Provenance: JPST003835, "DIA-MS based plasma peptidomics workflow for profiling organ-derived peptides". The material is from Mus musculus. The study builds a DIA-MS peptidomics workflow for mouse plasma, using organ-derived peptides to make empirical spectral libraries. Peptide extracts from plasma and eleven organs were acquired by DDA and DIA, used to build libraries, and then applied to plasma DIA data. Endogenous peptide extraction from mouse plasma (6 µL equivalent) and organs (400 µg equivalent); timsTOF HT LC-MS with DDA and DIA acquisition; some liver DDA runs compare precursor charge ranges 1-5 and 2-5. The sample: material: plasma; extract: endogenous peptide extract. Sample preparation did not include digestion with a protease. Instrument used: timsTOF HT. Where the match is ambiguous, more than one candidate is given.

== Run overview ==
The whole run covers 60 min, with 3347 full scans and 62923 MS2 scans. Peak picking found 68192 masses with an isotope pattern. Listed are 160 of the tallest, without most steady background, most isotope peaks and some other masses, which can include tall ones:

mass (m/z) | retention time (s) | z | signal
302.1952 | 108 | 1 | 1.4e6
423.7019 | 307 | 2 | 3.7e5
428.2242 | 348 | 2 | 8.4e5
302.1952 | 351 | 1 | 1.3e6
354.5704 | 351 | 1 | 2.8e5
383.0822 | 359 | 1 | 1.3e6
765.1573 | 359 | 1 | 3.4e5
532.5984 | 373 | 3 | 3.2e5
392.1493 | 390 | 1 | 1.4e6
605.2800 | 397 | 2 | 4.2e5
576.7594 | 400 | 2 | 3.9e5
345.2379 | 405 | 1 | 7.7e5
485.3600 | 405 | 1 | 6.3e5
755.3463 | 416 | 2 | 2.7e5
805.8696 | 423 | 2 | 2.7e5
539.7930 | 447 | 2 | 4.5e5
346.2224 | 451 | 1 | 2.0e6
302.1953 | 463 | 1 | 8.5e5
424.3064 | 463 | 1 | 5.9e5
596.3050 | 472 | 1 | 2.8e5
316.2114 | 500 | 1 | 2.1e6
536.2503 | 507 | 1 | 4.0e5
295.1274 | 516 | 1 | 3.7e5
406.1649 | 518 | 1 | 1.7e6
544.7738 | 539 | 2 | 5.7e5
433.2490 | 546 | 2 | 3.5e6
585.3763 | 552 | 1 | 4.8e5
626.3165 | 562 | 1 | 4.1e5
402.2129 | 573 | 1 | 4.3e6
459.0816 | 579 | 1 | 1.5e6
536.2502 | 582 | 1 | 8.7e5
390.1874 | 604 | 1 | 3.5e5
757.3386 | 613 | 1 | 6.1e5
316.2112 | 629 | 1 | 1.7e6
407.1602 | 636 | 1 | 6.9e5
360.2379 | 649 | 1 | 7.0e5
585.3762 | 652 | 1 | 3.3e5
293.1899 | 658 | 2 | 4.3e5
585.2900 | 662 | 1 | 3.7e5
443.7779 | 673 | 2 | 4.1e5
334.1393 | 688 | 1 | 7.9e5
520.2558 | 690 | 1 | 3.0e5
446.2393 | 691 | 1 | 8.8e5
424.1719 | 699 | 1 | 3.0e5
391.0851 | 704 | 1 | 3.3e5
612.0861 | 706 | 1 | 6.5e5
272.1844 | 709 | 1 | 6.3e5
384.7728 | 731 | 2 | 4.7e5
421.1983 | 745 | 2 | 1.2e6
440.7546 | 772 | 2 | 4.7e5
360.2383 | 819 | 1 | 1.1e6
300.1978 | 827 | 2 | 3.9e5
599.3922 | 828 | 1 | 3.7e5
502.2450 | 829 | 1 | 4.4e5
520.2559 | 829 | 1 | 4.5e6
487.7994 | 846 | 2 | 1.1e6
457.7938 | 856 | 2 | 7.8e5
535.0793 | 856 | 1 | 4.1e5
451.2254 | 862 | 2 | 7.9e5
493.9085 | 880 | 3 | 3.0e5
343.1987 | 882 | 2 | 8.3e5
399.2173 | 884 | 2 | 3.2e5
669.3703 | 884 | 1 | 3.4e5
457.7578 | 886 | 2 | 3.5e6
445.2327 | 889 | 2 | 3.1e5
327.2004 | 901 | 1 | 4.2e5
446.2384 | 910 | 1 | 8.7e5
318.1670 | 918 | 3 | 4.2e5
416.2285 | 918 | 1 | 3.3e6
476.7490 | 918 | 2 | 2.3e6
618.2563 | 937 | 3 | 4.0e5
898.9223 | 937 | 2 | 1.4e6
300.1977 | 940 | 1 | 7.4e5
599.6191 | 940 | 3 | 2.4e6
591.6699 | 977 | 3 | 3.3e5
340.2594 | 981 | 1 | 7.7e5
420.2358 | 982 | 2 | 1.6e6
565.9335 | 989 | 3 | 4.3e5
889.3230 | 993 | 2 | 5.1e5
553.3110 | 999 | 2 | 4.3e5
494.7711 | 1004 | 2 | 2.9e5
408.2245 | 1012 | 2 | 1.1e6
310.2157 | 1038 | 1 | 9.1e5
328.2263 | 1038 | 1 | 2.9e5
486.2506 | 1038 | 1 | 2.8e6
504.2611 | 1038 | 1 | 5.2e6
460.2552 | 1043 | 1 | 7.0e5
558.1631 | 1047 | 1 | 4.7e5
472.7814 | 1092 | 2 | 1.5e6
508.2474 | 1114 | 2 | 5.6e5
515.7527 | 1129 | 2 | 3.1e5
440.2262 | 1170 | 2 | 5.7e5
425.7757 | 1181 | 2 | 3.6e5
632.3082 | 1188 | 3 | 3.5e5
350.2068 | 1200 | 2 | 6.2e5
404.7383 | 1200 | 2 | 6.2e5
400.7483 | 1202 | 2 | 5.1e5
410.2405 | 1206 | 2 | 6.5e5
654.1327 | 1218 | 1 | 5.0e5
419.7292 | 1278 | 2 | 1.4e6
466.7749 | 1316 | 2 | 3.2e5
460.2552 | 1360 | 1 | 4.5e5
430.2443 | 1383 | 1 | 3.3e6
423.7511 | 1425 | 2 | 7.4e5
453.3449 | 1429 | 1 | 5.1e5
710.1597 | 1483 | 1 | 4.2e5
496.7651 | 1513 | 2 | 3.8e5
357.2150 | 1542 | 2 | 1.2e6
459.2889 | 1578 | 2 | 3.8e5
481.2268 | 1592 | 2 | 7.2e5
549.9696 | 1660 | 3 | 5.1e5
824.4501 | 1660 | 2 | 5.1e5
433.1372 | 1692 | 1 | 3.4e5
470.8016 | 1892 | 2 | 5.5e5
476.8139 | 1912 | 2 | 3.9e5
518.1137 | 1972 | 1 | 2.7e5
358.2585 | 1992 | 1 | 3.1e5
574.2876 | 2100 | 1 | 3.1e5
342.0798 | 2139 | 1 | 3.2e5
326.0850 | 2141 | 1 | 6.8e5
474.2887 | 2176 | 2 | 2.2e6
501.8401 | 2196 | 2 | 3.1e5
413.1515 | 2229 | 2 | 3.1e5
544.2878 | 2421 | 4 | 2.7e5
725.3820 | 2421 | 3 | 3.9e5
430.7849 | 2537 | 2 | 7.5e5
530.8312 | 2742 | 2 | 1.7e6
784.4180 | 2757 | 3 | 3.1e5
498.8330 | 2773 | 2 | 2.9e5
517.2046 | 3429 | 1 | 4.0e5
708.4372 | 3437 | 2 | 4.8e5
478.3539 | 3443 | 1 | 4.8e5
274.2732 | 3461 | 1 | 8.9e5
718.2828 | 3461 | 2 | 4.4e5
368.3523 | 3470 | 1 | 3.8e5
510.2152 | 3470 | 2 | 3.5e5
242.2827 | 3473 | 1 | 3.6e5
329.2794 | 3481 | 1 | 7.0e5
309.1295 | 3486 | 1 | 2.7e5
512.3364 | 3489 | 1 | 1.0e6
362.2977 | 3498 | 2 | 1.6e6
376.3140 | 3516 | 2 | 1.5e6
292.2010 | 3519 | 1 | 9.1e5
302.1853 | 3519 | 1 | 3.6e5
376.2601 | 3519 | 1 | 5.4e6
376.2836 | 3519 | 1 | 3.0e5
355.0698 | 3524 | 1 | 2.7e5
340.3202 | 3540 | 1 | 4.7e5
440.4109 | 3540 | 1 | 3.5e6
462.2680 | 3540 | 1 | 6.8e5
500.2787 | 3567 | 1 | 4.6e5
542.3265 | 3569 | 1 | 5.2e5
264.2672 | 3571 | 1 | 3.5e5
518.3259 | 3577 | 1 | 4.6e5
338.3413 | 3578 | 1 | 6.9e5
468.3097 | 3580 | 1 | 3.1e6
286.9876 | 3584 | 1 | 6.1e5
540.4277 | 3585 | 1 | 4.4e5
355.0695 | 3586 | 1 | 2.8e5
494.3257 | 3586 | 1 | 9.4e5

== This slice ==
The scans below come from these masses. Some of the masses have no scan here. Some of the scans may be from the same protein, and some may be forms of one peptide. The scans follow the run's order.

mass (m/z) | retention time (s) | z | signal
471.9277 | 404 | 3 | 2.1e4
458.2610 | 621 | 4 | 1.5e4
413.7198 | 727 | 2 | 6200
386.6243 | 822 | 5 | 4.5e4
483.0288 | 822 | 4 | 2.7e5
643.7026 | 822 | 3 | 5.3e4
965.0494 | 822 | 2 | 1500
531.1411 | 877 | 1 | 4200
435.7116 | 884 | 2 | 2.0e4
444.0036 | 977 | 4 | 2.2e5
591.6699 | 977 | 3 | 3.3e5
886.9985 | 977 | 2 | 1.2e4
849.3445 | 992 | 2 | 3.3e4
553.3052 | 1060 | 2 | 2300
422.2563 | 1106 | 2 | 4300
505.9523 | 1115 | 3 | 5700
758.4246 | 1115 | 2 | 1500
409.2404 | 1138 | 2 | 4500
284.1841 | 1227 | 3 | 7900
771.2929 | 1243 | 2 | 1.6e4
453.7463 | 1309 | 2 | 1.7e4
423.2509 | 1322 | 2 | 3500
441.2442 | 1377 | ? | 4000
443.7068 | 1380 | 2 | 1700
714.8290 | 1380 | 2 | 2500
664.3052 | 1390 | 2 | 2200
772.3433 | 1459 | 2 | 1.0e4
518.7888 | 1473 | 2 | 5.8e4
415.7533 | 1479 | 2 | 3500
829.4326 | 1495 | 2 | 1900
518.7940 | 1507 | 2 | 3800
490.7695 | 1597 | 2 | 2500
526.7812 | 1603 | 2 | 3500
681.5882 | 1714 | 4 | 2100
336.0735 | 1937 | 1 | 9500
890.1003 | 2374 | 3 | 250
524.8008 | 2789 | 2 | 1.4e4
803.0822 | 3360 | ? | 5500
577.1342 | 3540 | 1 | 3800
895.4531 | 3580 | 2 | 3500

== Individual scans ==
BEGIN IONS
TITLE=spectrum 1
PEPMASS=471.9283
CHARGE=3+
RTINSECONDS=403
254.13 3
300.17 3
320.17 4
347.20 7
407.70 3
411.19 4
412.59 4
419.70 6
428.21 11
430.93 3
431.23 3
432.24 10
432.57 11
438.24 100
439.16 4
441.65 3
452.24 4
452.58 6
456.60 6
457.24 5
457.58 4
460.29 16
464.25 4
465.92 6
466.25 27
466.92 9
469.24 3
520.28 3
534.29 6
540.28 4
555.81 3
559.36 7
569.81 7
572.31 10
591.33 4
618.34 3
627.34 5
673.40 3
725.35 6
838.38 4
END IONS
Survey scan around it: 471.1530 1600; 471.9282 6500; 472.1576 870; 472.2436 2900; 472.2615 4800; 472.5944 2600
Peptide call: NRERANNVLART
Posterior probability: 99%
Source protein: Coagulation factor X (F10, O88947)
Fragment annotation: b2-NH3 254.13, y3 347.20, b7-NH3^2+ 419.70, b7^2+ 428.21, y4 460.29, precursor-H2O^3+ 465.92, precursor-NH3^3+ 466.25, b8-NH3^2+ 469.24, b9^2+ 534.29, y5 559.36, b10^2+ 569.81, y10^2+ 572.31, b5 627.34, y6 673.40, b7-NH3 838.38

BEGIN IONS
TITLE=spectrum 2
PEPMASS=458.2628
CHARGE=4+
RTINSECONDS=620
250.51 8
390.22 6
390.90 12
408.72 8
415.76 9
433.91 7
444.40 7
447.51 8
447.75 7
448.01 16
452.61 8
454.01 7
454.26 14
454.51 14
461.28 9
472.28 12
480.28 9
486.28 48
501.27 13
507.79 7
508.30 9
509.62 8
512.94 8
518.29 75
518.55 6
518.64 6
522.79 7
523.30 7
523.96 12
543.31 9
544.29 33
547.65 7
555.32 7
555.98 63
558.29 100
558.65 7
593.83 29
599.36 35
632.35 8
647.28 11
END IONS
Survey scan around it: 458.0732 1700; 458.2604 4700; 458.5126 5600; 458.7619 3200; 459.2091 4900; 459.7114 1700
Peptide call: FINRERANNVLARTR
Posterior probability: 99%
Source protein: Coagulation factor X (F10, O88947)
Fragment annotation: y10^3+ 390.90, b6^2+ 408.72, y11^3+ 433.91, precursor-NH3^4+ 454.01, precursor-NH3^4+ isotope 454.26, precursor-NH3^4+ 2nd isotope 454.51, y8^2+ 472.28, y4-NH3 486.28, b8^2+ 501.27, y9^2+ 507.79, y13^3+ 523.96, b9^2+ 558.29, y5-NH3 599.36

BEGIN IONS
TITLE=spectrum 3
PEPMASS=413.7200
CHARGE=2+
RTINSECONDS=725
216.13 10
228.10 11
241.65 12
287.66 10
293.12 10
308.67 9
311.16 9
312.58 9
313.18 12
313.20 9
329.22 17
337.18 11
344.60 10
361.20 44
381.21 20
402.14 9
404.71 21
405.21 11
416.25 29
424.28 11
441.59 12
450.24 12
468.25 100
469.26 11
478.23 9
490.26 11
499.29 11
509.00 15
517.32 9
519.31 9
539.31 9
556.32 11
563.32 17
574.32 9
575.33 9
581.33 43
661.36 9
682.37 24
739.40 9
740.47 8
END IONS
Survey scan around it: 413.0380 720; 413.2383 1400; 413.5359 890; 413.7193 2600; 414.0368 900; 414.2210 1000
Peptide call: SGTSLKYA
Posterior probability: 95%
Source protein: Uncharacterized protein (Gm20325, Q3UL38)
Fragment annotation: b3-H2O 228.10, y7-H2O^2+ 361.20, y3 381.21, precursor-H2O^2+ 404.71, precursor-NH3^2+ 405.21, b6-H2O 556.32, y5-H2O 563.32, b6 574.32, y5 581.33, y6 682.37, y7 739.40

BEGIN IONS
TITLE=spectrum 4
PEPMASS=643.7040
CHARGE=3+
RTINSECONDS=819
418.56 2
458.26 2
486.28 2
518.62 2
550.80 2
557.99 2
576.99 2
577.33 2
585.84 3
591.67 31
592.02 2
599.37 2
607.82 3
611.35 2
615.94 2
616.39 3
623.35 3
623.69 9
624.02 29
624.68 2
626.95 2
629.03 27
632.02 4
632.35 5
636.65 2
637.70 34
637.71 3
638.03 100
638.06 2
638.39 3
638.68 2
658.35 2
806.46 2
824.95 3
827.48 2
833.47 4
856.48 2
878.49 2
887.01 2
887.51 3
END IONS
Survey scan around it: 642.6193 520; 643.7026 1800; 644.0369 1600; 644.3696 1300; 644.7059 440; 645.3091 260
Compared with scan 2, this peptide measures about 99.07 Da heavier. Shifted by that mass, divided by the ion's charge: scan 2's b6^2+ to 458.26 (b7^2+ here), b8^2+ to 550.80 (b9^2+ here), b9^2+ to 607.82 (b10^2+ here).
Peptide call: VFINRERANNVLARTR
Posterior probability: 90%
Source protein: Coagulation factor X (F10, O88947)
Fragment annotation: b7^2+ 458.26, y4-NH3 486.28, b9^2+ 550.80, y10-NH3^2+ 577.33, y10^2+ 585.84, b10^2+ 607.82, y5 616.39, precursor-H2O^3+ 637.70, precursor-NH3^3+ 638.03, y14-NH3^2+ 833.47

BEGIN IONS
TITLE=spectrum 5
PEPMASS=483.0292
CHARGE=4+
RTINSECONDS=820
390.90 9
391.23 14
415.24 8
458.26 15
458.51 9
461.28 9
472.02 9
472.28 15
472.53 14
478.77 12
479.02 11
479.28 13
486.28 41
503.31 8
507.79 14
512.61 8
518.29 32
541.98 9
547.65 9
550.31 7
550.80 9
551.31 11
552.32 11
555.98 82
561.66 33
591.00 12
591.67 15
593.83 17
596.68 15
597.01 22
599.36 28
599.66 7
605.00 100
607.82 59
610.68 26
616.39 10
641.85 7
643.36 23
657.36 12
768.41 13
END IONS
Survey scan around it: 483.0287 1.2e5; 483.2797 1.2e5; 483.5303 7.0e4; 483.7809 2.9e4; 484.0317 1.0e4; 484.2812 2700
The same neutral mass as scan 4, at another charge and at about the same time. The peaks in common include scan 4's b7^2+, b9^2+, b10^2+ and y5.
Peptide call: VFINRERANNVLARTR
Posterior probability: 99%
Source protein: Coagulation factor X (F10, O88947)
Fragment annotation: y10^3+ 390.90, y3-NH3 415.24, b7^2+ 458.26, y8^2+ 472.28, precursor-NH3^4+ 478.77, precursor-NH3^4+ isotope 479.02, precursor-NH3^4+ 2nd isotope 479.28, y4-NH3 486.28, y4 503.31, y9^2+ 507.79, b9^2+ 550.80, b9^2+ isotope 551.31, y14^3+ 561.66, y5-NH3 599.36, b10^2+ 607.82, y15^3+ 610.68, y5 616.39, y11-NH3^2+ 641.85, b11^2+ 657.36

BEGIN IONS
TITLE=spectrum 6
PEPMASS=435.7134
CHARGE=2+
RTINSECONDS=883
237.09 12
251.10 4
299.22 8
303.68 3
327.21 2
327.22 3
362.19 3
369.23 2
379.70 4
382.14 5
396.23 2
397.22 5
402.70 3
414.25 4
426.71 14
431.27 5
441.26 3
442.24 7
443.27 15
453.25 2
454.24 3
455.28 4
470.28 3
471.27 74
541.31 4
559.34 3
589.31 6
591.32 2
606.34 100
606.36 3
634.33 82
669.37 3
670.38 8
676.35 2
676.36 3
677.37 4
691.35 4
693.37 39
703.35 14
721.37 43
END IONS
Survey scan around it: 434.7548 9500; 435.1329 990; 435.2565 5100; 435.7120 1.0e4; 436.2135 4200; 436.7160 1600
Peptide call: RGLSGYSM
Posterior probability: 90%
Competing matches: RSINYSM (5%)
The fragments do not clearly separate these candidates.
Source protein: NADH dehydrogenase [ubiquinone] 1 alpha subcomplex subunit 13 (Ndufa13, Q9ERS2)
Fragment annotation (best match): y2 237.09, internal-YS 251.10, a3 299.22, b3 327.21, y3-H2O 382.14, b4-H2O 396.23, b4-NH3 397.22, b4 414.25, precursor-H2O^2+ 426.71, a5 443.27, b5-H2O 453.25, b5-NH3 454.24, b5 471.27, a6 606.34, b6 634.33, a7 693.37, b7-H2O 703.35, b7 721.37

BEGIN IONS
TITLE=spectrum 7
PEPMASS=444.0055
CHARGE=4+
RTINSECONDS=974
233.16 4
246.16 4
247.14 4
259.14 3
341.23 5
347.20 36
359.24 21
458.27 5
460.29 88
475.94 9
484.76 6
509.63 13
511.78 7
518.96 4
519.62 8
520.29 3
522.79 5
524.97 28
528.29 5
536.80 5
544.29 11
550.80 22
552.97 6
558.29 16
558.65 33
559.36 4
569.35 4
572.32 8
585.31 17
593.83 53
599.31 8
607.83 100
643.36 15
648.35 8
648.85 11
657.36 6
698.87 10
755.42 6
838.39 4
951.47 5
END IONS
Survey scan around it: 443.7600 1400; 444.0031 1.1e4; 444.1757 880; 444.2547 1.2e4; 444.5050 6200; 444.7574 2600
Against scan 5, the neutral mass is about 156.09 Da lighter. The peaks in common include scan 5's b7^2+, b9^2+, b10^2+ and b11^2+. Shifted by that mass, divided by the ion's charge: scan 5's y4 to 347.20 (y3 here), y5 to 460.29 (y4 here), y14^3+ to 509.63 (y13^3+ here), y15^3+ to 558.65 (y14^3+ here).
Peptide call: VFINRERANNVLART
Posterior probability: 99%
Source protein: Coagulation factor X (F10, O88947)
Fragment annotation: b2 247.14, y2-NH3 259.14, internal-LAR 341.23, y3 347.20, b7^2+ 458.27, y4 460.29, y13^3+ 509.63, b9^2+ 550.80, y14^3+ 558.65, y5 559.36, y10^2+ 572.32, b10-NH3^2+ 599.31, b10^2+ 607.83, b11-H2O^2+ 648.35, b11-NH3^2+ 648.85, b11^2+ 657.36, y12-NH3^2+ 698.87, y13-NH3^2+ 755.42

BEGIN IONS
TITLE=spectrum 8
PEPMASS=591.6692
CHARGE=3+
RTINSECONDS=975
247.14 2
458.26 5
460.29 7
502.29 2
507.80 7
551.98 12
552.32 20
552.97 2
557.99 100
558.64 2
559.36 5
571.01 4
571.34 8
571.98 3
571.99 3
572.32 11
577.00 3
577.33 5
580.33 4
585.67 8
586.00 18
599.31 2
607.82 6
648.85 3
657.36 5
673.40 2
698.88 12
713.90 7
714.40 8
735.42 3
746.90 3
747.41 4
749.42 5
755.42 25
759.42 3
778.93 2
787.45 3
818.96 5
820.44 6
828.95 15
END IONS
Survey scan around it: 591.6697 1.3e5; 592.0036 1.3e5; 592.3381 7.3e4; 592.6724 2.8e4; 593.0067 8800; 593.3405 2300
Same neutral mass as scan 7, in a different charge state and at about the same time. Shared peaks include scan 7's b2, b7^2+, b10^2+, b11^2+, y4, y5 and y10^2+.
Peptide call: VFINRERANNVLART
Posterior probability: 99%
Source protein: Coagulation factor X (F10, O88947)
Fragment annotation: b2 247.14, b7^2+ 458.26, y4 460.29, y9^2+ 507.80, y5 559.36, y10^2+ 572.32, precursor-H2O^3+ 585.67, precursor-NH3^3+ 586.00, b10-NH3^2+ 599.31, b10^2+ 607.82, b11-NH3^2+ 648.85, b11^2+ 657.36, y6 673.40, y12-NH3^2+ 698.88, b12^2+ 713.90, b12^2+ isotope 714.40, b13^2+ 749.42, y13-NH3^2+ 755.42, b6 759.42, y7 787.45, b14-NH3^2+ 818.96, y14-NH3^2+ 828.95

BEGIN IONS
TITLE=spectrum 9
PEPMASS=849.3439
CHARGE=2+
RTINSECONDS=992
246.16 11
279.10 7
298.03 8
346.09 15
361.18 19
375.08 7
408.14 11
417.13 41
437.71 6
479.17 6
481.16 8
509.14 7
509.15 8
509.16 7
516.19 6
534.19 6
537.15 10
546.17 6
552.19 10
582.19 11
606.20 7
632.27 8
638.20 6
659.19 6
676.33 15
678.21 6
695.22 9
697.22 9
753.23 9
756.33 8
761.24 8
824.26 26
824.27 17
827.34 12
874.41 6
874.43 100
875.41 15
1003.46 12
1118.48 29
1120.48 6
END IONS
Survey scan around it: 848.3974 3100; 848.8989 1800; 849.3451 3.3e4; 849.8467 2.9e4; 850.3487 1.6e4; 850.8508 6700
Peptide call: ADDDYDEPTDSLDAR
Posterior probability: 99%
Source protein: Fibrinogen beta chain (Fgb, Q8K0E8)
Fragment annotation: y2 246.16, internal-DY 279.10, internal-DDD 346.09, y3 361.18, internal-YDE 408.14, b4 417.13, y8^2+ 437.71, internal-DDDY 509.15, y11-H2O^2+ 632.27, y6 676.33, b6 695.22, b7 824.26, y8 874.43, y9 1003.46, y10 1118.48

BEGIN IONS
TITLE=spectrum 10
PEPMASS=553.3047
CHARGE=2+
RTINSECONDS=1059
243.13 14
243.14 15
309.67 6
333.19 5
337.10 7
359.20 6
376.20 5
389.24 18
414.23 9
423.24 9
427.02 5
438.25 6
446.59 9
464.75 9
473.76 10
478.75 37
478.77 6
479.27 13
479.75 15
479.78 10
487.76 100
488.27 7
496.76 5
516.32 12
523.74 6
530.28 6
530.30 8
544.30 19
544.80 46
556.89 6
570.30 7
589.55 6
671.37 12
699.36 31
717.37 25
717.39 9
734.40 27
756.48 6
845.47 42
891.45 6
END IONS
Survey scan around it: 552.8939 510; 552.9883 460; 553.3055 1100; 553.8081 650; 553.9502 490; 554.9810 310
Peptide call: EGIRNFKEL
Posterior probability: 98%
Source protein: FYN-binding protein 2 (Fyb2, A2A995)
Fragment annotation: y2-H2O 243.13, y3 389.24, b7-H2O^2+ 414.23, b7^2+ 423.24, b4-H2O 438.25, b8-H2O^2+ 478.75, y8-H2O^2+ 479.78, b8^2+ 487.76, precursor-H2O^2+ 544.30, precursor-NH3^2+ 544.80, b5 570.30, b6-H2O 699.36, b6 717.37, b7 845.47

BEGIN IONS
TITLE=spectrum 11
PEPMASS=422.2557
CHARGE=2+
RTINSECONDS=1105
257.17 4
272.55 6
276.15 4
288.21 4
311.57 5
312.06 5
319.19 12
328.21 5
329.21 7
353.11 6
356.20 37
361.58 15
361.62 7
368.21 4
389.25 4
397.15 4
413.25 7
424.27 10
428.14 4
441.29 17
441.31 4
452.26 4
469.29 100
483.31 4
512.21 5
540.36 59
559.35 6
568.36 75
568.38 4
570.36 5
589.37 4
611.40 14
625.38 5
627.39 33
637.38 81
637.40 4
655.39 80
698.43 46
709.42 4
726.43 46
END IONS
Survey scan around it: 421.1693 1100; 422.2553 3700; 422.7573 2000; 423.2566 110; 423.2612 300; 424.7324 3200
Peptide call: RGAALVSAV
Posterior probability: 99%
Source protein: Hexokinase-4 (Gck, P52792)
Fragment annotation: a3 257.17, b7-H2O^2+ 319.19, a4 328.21, b4 356.20, precursor-H2O^2+ 413.25, a5 441.29, b5-NH3 452.26, b5 469.29, a6 540.36, y6 559.35, b6 568.36, a7 627.39, b7-H2O 637.38, b7 655.39, a8 698.43, b8 726.43

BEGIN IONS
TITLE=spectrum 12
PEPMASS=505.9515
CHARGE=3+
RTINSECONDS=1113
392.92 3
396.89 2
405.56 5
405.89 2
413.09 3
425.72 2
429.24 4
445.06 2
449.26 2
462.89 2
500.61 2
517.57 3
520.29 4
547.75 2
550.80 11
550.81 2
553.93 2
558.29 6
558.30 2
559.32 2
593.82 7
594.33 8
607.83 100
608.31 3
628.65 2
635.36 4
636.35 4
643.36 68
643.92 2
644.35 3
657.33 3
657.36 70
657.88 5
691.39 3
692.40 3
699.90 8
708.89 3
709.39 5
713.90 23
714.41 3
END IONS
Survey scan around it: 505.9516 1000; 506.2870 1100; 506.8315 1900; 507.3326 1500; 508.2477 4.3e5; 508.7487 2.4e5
Compared with scan 8, the neutral mass is about 257.15 Da lighter. The peaks in common include that scan's b10^2+, b11^2+ and b12^2+.
Peptide call: VFINRERANNVLA
Posterior probability: 98%
Source protein: Coagulation factor X (F10, O88947)
Fragment annotation: b7-H2O^2+ 449.26, b9^2+ 550.80, b10^2+ 607.83, y11^2+ 635.36, b11^2+ 657.36, y12^2+ 708.89, b12^2+ 713.90

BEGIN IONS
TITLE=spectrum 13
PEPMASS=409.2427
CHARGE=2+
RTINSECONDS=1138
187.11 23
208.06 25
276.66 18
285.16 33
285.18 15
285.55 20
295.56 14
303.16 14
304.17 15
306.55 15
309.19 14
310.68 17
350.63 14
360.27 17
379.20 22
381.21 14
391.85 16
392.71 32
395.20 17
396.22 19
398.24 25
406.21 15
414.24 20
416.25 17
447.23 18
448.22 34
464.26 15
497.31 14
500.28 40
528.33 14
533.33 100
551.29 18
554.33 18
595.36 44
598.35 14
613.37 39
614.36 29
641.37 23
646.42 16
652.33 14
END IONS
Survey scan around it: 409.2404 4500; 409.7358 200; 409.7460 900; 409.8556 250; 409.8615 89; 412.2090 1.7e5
Peptide call: NGLKSLSV
Posterior probability: 98%
Source protein: Superkiller complex protein 2 (Skic2, Q6NZR5)
Fragment annotation: y2-H2O 187.11, b3 285.16, b4-NH3 396.22, internal-KSLS 416.25, b5 500.28, y5 533.33, b6-H2O 595.36, b6 613.37, y6 646.42

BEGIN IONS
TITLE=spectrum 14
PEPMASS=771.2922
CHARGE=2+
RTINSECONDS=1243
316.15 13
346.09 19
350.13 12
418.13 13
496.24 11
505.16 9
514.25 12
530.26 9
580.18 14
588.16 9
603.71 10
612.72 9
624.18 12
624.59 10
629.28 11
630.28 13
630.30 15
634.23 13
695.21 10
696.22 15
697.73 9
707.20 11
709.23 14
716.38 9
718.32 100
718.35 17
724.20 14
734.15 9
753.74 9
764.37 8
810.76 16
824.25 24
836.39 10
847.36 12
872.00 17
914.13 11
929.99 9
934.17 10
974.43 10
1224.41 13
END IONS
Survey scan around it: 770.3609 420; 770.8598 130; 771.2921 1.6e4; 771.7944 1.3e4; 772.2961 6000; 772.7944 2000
Compared with scan 9, the neutral mass is about 156.10 Da lighter. Recurring here: scan 9's b6 and b7. Moved by the same mass: scan 9's y8 to 718.32 (y7 here), y9 to 847.36 (y8 here).
Peptide call: ADDDYDEPTDSLDA
Posterior probability: 90%
Source protein: Fibrinogen beta chain (Fgb, Q8K0E8)
Fragment annotation: internal-DSL 316.15, internal-DDD 346.09, b5 580.18, internal-PTDSLD 629.28, b6 695.21, y7 718.32, b7 824.25, y8 847.36, b11 1224.41

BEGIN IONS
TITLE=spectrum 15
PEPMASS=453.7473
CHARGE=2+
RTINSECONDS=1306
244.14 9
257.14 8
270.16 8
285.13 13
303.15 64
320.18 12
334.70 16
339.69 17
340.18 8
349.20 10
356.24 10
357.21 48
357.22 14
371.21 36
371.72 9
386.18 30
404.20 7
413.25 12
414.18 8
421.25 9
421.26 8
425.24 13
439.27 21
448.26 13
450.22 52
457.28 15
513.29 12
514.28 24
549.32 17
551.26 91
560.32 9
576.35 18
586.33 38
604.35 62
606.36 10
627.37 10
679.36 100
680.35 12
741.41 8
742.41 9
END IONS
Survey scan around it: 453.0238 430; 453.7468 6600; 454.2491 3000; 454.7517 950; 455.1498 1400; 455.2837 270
Peptide call: GGIKTFHF
Posterior probability: 99%
Source protein: FYN-binding protein 2 (Fyb2, A2A995)
Fragment annotation: y2-H2O 285.13, y2 303.15, y5^2+ 340.18, b4 356.24, b7^2+ 371.21, internal-TFH 386.18, y7^2+ 425.24, b5-H2O 439.27, y3 450.22, b5 457.28, internal-KTFH 514.28, y4 551.26, b6-H2O 586.33, b6 604.35, y5 679.36, b7 741.41

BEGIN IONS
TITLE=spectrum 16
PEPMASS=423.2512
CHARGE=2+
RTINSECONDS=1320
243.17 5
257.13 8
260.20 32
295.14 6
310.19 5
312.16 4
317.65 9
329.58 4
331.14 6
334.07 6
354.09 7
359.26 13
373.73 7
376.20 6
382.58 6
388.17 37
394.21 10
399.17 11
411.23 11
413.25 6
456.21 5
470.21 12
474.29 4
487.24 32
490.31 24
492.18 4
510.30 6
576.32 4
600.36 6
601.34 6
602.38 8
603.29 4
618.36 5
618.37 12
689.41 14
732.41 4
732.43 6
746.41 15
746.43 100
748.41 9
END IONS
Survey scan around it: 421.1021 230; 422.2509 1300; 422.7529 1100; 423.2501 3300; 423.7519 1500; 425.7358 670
Peptide call: VGAQMVKL
Posterior probability: 99%
Source protein: Speckle targeted PIP5K1A-regulated poly(A) polymerase (Tut1, Q8R3F9)
Fragment annotation: y2-NH3 243.17, internal-GAQ 257.13, y2 260.20, y3 359.26, internal-GAQM 388.17, b5-NH3 470.21, b5 487.24, y4 490.31, y5-NH3 601.34, y5 618.37, y6 689.41, y7 746.43

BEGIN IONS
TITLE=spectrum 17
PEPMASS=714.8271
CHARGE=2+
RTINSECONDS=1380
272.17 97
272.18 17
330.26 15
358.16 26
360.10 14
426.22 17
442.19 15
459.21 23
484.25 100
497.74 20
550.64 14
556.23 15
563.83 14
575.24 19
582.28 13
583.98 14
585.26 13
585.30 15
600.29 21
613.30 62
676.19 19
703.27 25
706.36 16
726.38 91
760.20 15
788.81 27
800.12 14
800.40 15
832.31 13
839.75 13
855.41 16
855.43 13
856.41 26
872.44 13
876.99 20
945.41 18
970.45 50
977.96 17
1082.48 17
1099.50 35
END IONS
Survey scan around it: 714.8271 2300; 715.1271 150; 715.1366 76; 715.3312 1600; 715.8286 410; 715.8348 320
Peptide call: TDLEDELEPDPR
Posterior probability: 99%
Source protein: Vitamin K-dependent protein C (Proc, P33587)
Fragment annotation: y2 272.17, internal-DLE 358.16, b4 459.21, y4 484.25, b5-H2O 556.23, y5 613.30, b6 703.27, y6 726.38, y7 855.41, b8 945.41, y8 970.45, y9-NH3 1082.48, y9 1099.50

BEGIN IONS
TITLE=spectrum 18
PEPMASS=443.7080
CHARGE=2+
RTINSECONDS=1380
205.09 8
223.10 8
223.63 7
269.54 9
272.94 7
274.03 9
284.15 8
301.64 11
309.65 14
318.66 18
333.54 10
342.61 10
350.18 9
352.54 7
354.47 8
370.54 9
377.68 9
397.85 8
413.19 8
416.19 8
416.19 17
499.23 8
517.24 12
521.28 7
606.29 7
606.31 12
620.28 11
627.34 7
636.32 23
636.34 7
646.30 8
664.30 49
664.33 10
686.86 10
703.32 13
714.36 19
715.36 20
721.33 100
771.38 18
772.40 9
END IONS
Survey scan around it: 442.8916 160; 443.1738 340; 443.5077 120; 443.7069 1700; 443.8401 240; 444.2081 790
Peptide call: DGSRTFGF
Posterior probability: 99%
Source protein: DENN domain-containing protein 5A (Dennd5a, Q6PAL8)
Fragment annotation: y2 223.10, y7-NH3^2+ 377.68, b4 416.19, b5-H2O 499.23, b5 517.24, b6-H2O 646.30, b6 664.30, b7-H2O 703.32, y6 714.36, b7 721.33, y7 771.38

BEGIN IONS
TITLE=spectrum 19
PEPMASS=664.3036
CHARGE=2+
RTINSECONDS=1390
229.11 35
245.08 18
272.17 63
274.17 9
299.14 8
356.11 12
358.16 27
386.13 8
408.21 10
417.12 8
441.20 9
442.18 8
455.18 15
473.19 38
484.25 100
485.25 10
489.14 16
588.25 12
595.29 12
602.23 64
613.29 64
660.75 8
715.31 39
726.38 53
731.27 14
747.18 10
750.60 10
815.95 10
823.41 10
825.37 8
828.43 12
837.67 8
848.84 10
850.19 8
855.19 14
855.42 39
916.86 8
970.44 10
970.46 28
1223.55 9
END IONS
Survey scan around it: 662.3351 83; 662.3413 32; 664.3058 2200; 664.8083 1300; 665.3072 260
Relative to scan 17, this peptide measures about 101.05 Da lighter. Shared peaks include that scan's y2, y4, y5, y6, y7 and y8. Moved by the same mass: scan 17's b4 to 358.16 (b3 here), b6 to 602.23 (b5 here).
Peptide call: DLEDELEPDPR
Posterior probability: 99%
Source protein: Vitamin K-dependent protein C (Proc, P33587)
Fragment annotation: b2 229.11, internal-ED 245.08, y2 272.17, b3 358.16, b4-H2O 455.18, b4 473.19, y4 484.25, y5-H2O 595.29, b5 602.23, y5 613.29, b6 715.31, y6 726.38, y7 855.42, y8 970.46

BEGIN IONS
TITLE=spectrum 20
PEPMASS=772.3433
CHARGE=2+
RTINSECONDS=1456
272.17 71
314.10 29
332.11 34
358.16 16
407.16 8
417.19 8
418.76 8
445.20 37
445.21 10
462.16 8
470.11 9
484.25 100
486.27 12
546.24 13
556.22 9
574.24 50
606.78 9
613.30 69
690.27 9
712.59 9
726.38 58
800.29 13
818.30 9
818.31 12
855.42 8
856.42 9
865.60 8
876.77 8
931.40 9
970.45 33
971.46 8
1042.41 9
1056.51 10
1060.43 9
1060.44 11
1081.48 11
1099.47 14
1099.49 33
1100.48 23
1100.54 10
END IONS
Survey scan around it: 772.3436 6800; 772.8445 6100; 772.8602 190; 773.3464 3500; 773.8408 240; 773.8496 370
Against scan 17, this peptide measures about 115.03 Da heavier. Shared peaks include that scan's y2, y4, y5, y6, y7, y8 and y9. Moved by the same mass: that scan's b4 to 574.24 (b5 here), b6 to 818.30 (b7 here), b8 to 1060.43 (b9 here).
Peptide call: DTDLEDELEPDPR
Posterior probability: 99%
Source protein: Vitamin K-dependent protein C (Proc, P33587)
Fragment annotation: y2 272.17, b3-H2O 314.10, b3 332.11, b4 445.20, y4 484.25, b5-H2O 556.22, b5 574.24, y10^2+ 606.78, y5 613.30, y6 726.38, b7-H2O 800.29, b7 818.30, y7 855.42, y7 isotope 856.42, b8 931.40, y8 970.45, b9-H2O 1042.41, b9 1060.43, y9-H2O 1081.48, y9 1099.49

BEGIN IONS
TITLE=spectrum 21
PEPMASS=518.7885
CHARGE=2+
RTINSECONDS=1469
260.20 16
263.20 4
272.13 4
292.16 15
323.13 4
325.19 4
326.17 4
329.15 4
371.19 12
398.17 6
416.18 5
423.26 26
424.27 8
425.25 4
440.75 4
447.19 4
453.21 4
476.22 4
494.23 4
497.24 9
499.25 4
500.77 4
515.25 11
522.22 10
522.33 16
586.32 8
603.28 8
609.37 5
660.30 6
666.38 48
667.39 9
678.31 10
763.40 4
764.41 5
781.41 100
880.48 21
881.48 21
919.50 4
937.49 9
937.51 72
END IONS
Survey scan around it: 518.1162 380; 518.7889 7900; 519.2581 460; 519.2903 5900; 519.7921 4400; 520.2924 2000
Peptide call: VGVDGSVYKL
Posterior probability: 99%
Source protein: Hexokinase-4 (Gck, P52792)
Fragment annotation: y2 260.20, internal-GVD 272.13, internal-YK 292.16, y6-NH3^2+ 325.19, internal-GVDG 329.15, b4 371.19, y3 423.26, y8^2+ 440.75, b6-H2O 497.24, b6 515.25, y4 522.33, y5 609.37, y6 666.38, y7-H2O 763.40, y7 781.41, y8 880.48, y8 isotope 881.48, y9-H2O 919.50, y9 937.51

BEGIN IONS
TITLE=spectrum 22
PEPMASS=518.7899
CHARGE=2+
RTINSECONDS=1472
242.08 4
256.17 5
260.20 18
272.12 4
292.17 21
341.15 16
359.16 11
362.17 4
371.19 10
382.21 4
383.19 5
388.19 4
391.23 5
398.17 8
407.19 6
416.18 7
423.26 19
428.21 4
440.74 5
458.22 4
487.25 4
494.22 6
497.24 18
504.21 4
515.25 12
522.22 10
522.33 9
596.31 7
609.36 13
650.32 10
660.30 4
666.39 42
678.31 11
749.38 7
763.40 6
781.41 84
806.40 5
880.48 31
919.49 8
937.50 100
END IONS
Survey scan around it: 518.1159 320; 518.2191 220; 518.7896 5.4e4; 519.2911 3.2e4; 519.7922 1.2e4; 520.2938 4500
The same precursor as scan 21 and at about the same time. Shared peaks include scan 21's y3, y4, y5, y6, y7, y8, y8^2+ and y9.
Peptide call: VGVDGSVYKL
Posterior probability: 99%
Source protein: Hexokinase-4 (Gck, P52792)
Fragment annotation: b3 256.17, y2 260.20, internal-YK 292.17, internal-VDGS 359.16, b4 371.19, y7-H2O^2+ 382.21, internal-VYK 391.23, internal-GSVY 407.19, y3 423.26, b5 428.21, y8^2+ 440.74, b6-H2O 497.24, b6 515.25, y4 522.33, b7-H2O 596.31, y5 609.36, y6 666.39, y7-H2O 763.40, y7 781.41, y8 880.48, y9-H2O 919.49, y9 937.50

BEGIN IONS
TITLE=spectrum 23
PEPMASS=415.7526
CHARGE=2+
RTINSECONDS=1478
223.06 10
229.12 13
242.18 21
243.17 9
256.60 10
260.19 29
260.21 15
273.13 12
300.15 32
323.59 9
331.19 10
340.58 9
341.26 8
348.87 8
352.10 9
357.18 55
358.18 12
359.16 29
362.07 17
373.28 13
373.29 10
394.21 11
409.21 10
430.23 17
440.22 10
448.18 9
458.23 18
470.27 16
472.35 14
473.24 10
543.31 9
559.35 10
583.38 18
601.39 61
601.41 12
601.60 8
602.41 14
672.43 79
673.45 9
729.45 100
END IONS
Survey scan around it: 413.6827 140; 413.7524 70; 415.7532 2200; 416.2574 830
Peptide call: TGAEVLKL
Posterior probability: 95%
Source protein: Protein rogdi homolog (Rogdi, Q3TDK6)
Fragment annotation: internal-EV 229.12, y2-NH3 243.17, y2 260.19, internal-AEV 300.15, b4 359.16, y3 373.28, a5 430.23, b5-H2O 440.22, b5 458.23, y4 472.35, y5-H2O 583.38, y5 601.39, y6 672.43, y7 729.45

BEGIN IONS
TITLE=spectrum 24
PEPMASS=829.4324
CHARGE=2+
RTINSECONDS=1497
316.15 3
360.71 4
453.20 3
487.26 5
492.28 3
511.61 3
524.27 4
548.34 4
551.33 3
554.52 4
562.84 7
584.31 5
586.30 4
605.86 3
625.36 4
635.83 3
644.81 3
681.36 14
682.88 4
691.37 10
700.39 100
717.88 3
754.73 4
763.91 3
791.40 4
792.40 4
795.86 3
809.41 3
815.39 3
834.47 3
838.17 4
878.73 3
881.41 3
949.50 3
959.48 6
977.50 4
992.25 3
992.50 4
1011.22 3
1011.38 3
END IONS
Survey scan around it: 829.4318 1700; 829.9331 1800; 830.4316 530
Peptide call: EEPPSLRPAPPPISGGG
Posterior probability: 90%
Source protein: Fibrinogen beta chain (Fgb, Q8K0E8)
Fragment annotation: b4 453.20, y6 487.26, internal-PPPIS 492.28, internal-PPSLR 551.33, y7 584.31, b11^2+ 586.30, y8 681.36, b13^2+ 691.37, y15^2+ 700.39, b7-H2O 791.40, b7-NH3 792.40, b7 809.41, b9-H2O 959.48, b9 977.50

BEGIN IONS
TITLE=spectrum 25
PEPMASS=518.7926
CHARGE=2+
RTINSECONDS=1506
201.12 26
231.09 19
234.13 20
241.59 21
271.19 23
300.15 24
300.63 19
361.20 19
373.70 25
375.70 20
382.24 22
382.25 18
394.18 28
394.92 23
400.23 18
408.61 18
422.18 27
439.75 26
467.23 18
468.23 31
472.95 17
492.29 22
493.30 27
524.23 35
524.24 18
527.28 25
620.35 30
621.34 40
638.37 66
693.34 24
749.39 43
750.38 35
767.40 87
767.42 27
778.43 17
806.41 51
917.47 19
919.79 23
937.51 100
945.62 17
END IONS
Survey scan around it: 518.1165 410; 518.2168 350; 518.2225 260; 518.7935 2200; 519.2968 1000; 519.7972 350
Peptide call: VGLEQQHLL
Posterior probability: 99%
Source protein: Tumor necrosis factor receptor superfamily member 1B (Tnfrsf1b, P25119)
Fragment annotation: internal-GLE 300.15, y3 382.24, internal-QQH 394.18, b5 527.28, y5-NH3 621.34, y5 638.37, y6-H2O 749.39, y6-NH3 750.38, y6 767.40, y8 937.51

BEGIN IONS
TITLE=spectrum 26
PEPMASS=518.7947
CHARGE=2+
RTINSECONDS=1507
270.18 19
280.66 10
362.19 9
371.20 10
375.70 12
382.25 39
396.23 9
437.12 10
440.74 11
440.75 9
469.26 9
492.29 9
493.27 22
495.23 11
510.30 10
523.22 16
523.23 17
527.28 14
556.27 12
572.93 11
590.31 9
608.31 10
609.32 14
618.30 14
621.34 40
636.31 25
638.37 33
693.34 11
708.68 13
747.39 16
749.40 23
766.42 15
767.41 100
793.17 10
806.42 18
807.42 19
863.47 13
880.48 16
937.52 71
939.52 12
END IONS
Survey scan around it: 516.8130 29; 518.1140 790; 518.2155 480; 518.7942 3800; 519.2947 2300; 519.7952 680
The same precursor as scan 25 and at about the same time. Recurring here: that scan's b5, y3, y5, y6 and y8.
Peptide call: VGLEQQHLL
Posterior probability: 99%
Source protein: Tumor necrosis factor receptor superfamily member 1B (Tnfrsf1b, P25119)
Fragment annotation: b3 270.18, y3 382.25, y7^2+ 440.74, y8^2+ 469.26, y4-H2O 492.29, y4-NH3 493.27, y4 510.30, internal-EQQH 523.22, b5 527.28, y5-NH3 621.34, y5 638.37, y6-H2O 749.40, y6 767.41, y7-NH3 863.47, y7 880.48, y8 937.52

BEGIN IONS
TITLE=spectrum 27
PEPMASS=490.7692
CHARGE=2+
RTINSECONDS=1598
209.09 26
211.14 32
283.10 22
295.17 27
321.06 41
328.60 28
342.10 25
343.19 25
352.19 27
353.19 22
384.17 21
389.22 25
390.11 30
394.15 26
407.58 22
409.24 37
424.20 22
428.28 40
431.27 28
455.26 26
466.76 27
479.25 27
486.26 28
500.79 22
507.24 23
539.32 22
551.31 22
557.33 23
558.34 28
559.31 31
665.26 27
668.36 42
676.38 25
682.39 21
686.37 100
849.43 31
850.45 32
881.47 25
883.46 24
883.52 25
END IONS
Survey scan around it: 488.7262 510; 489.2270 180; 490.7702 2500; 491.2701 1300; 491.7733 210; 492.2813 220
Peptide call: VDKITEYL
Posterior probability: 85%
Source protein: AP-2 complex subunit beta (Ap2b1, Q9DBG3) (or a close relative)
Fragment annotation: y2 295.17, b3 343.19, y3 424.20, y4-H2O 507.24, b5-H2O 539.32, b5 557.33, b6-H2O 668.36, b6 686.37, b7 849.43, y7 881.47

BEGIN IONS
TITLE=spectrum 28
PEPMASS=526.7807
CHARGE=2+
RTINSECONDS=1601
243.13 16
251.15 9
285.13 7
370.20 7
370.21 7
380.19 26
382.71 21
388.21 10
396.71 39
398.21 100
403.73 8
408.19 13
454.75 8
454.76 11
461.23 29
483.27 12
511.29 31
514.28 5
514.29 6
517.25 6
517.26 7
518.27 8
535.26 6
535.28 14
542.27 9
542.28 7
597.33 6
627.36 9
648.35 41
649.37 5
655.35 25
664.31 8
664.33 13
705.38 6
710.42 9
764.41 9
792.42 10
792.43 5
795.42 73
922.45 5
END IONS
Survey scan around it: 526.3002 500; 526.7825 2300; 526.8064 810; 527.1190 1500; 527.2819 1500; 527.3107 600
Peptide call: SGIFHLHEL
Posterior probability: 99%
Source protein: Periodic tryptophan protein 2 homolog (Pwp2, Q8BU03)
Fragment annotation: y2-H2O 243.13, internal-FH 285.13, y3-H2O 380.19, internal-HLH 388.21, b7^2+ 396.71, y3 398.21, y7^2+ 454.75, b8^2+ 461.23, y8^2+ 483.27, y4 511.29, a5 514.28, internal-HLHE 517.25, precursor-NH3^2+ 518.27, internal-FHLH 535.28, b5 542.27, a6 627.36, y5 648.35, b6 655.35, b7 792.42, y6 795.42

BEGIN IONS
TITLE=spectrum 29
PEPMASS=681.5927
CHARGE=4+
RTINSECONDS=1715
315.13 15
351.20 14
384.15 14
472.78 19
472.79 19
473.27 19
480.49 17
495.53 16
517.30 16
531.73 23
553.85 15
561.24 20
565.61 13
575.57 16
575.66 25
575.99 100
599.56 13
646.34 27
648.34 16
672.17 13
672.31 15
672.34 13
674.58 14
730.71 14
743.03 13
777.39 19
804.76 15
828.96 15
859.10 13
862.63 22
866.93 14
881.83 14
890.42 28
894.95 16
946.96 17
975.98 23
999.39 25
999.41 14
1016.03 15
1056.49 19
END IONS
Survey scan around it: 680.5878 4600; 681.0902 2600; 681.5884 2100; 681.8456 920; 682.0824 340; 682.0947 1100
Peptide call: [-17.0265]-QDSGEVREDLRLPEGDLGKEIEQK
Posterior probability: 60%
Source protein: Eukaryotic translation initiation factor 5A-1 (Eif5a, P63242), if the peptide is right
Fragment annotation: y8^2+ 472.78, y4 517.30, y15^3+ 575.66, y5 646.34, b16^2+ 890.42, b17^2+ 946.96, b9 999.41

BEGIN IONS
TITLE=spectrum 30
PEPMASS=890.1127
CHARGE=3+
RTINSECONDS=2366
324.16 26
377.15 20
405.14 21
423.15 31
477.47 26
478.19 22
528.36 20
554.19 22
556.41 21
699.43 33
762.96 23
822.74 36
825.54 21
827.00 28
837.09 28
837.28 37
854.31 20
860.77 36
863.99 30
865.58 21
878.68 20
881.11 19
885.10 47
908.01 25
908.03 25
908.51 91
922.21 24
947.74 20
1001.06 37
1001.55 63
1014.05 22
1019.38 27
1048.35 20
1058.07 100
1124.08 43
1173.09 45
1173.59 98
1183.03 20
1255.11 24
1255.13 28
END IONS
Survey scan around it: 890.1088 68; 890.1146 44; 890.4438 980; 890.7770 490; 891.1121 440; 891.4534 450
Peptide call: GDSYMNWYQQKPGQPPKLLIYAA
Posterior probability: 60%
Source protein: Ig kappa chain V-III region PC 7043 (P01665), if the peptide is right
Fragment annotation: y3 324.16, b4-H2O 405.14, b4 423.15, b5 554.19, b7 854.31, y16^2+ 908.01, y17^2+ 1001.06, y17^2+ isotope 1001.55, y18^2+ 1058.07, b20^2+ 1173.09, b20^2+ isotope 1173.59

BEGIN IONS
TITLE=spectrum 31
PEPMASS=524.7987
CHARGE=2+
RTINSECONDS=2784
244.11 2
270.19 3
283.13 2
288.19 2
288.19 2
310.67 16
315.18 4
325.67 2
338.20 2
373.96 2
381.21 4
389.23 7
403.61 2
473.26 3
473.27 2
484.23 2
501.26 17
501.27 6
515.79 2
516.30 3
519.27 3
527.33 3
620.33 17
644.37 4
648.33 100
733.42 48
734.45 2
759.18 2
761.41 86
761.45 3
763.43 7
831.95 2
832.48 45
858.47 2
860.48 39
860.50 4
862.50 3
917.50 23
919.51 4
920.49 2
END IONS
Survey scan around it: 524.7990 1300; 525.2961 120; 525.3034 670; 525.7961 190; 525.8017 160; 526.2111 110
Peptide call: RGTWFLVGL
Posterior probability: 99%
Source protein: Vitamin K-dependent protein C (Proc, P33587) (or a close relative)
Fragment annotation: y3 288.19, b3 315.18, b6^2+ 381.21, a4 473.26, b4-NH3 484.23, b4 501.26, a5 620.33, b5 648.33, a6 733.42, b6 761.41, a7 832.48, b7 860.48, b8 917.50

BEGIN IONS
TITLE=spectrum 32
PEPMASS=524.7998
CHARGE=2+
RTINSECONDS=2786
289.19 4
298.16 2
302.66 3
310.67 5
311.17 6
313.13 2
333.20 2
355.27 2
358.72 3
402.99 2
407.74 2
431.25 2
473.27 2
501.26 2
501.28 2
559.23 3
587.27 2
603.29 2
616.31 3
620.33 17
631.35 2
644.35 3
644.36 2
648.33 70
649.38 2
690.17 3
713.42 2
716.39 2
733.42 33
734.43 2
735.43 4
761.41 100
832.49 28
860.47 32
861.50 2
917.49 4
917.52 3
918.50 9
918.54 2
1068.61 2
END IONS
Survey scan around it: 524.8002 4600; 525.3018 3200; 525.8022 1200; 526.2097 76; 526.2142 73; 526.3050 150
Same precursor as scan 31 and at about the same time. Shared peaks include that scan's b4, b5, b6, b7 and b8.
Peptide call: RGTWFLVGL
Posterior probability: 99%
Source protein: Vitamin K-dependent protein C (Proc, P33587) (or a close relative)
Fragment annotation: b3-NH3 298.16, b4 501.26, a5 620.33, b5 648.33, a6 733.42, y6 734.43, b6 761.41, a7 832.49, b7 860.47, b8 917.49

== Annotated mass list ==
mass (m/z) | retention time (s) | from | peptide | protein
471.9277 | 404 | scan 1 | NRERANNVLART | F10
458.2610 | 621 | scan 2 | FINRERANNVLARTR | F10
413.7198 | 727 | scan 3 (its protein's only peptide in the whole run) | SGTSLKYA | Uncharacterized protein (Q3UL38) (rests on one peptide)
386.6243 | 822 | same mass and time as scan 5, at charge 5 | VFINRERANNVLARTR | F10
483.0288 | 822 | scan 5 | VFINRERANNVLARTR | F10
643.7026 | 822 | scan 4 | VFINRERANNVLARTR | F10
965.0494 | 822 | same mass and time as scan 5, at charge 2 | VFINRERANNVLARTR | F10
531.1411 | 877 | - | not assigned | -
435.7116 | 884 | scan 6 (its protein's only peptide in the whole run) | RGLSGYSM | Ndufa13 (rests on one peptide)
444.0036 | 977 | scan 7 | VFINRERANNVLART | F10
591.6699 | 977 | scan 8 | VFINRERANNVLART | F10
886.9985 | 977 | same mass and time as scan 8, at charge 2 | VFINRERANNVLART | F10
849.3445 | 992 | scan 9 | ADDDYDEPTDSLDAR | Fgb
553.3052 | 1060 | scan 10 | EGIRNFKEL | Fyb2
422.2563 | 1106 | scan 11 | RGAALVSAV | Gck
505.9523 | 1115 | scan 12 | VFINRERANNVLA | F10
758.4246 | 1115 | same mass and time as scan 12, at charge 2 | VFINRERANNVLA | F10
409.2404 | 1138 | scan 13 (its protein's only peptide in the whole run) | NGLKSLSV | Skic2 (rests on one peptide)
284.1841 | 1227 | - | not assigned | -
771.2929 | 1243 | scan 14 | ADDDYDEPTDSLDA | Fgb
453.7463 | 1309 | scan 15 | GGIKTFHF | Fyb2
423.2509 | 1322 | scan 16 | VGAQMVKL | Tut1
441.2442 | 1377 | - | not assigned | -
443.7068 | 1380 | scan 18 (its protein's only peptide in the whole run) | DGSRTFGF | Dennd5a (rests on one peptide)
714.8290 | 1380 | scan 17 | TDLEDELEPDPR | Proc
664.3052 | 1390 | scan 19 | DLEDELEPDPR | Proc
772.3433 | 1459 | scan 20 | DTDLEDELEPDPR | Proc
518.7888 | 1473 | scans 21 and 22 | VGVDGSVYKL | Gck
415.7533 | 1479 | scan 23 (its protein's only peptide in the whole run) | TGAEVLKL | Rogdi (rests on one peptide)
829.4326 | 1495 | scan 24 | EEPPSLRPAPPPISGGG | Fgb
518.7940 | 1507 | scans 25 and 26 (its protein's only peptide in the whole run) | VGLEQQHLL | Tnfrsf1b (rests on one peptide)
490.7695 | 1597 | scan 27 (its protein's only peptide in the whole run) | VDKITEYL | Ap2b1 (or a close relative) (rests on one peptide)
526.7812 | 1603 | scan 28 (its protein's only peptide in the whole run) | SGIFHLHEL | Pwp2 (rests on one peptide)
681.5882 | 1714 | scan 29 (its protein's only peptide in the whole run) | [-17.0265]-QDSGEVREDLRLPEGDLGKEIEQK (uncertain) | Eif5a, if the peptide is right (rests on one peptide)
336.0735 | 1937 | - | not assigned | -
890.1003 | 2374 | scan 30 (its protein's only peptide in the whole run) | GDSYMNWYQQKPGQPPKLLIYAA (uncertain) | Ig kappa chain V-III region PC 7043 (P01665), if the peptide is right (rests on one peptide)
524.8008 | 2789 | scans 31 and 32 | RGTWFLVGL | Proc (or a close relative)
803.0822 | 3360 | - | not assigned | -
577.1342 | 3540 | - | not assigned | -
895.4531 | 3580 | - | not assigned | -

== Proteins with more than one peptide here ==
- Scans 1, 2, 4, 5, 7, 8 and 12: 5 peptides of Coagulation factor X (F10, O88947). These scans cover residues 24-39 of its 481 residues.
- Scans 9, 14 and 24: 3 peptides of Fibrinogen beta chain (Fgb, Q8K0E8). These scans cover residues 20-34 and 44-60 of its 481 residues.
- Scans 10 and 15: 2 peptides of FYN-binding protein 2 (Fyb2, A2A995). These scans cover residues 4-12 and 162-169 of its 729 residues.
- Scans 11, 21 and 22: 2 peptides of Hexokinase-4 (Gck, P52792). These scans cover residues 406-415 and 447-455 of its 465 residues.
- Scans 17, 19, 20, 31 and 32: 4 peptides of Vitamin K-dependent protein C (Proc, P33587). These scans cover residues 199-211 and 410-418 of its 460 residues. 1 of the peptides could also come from a close relative.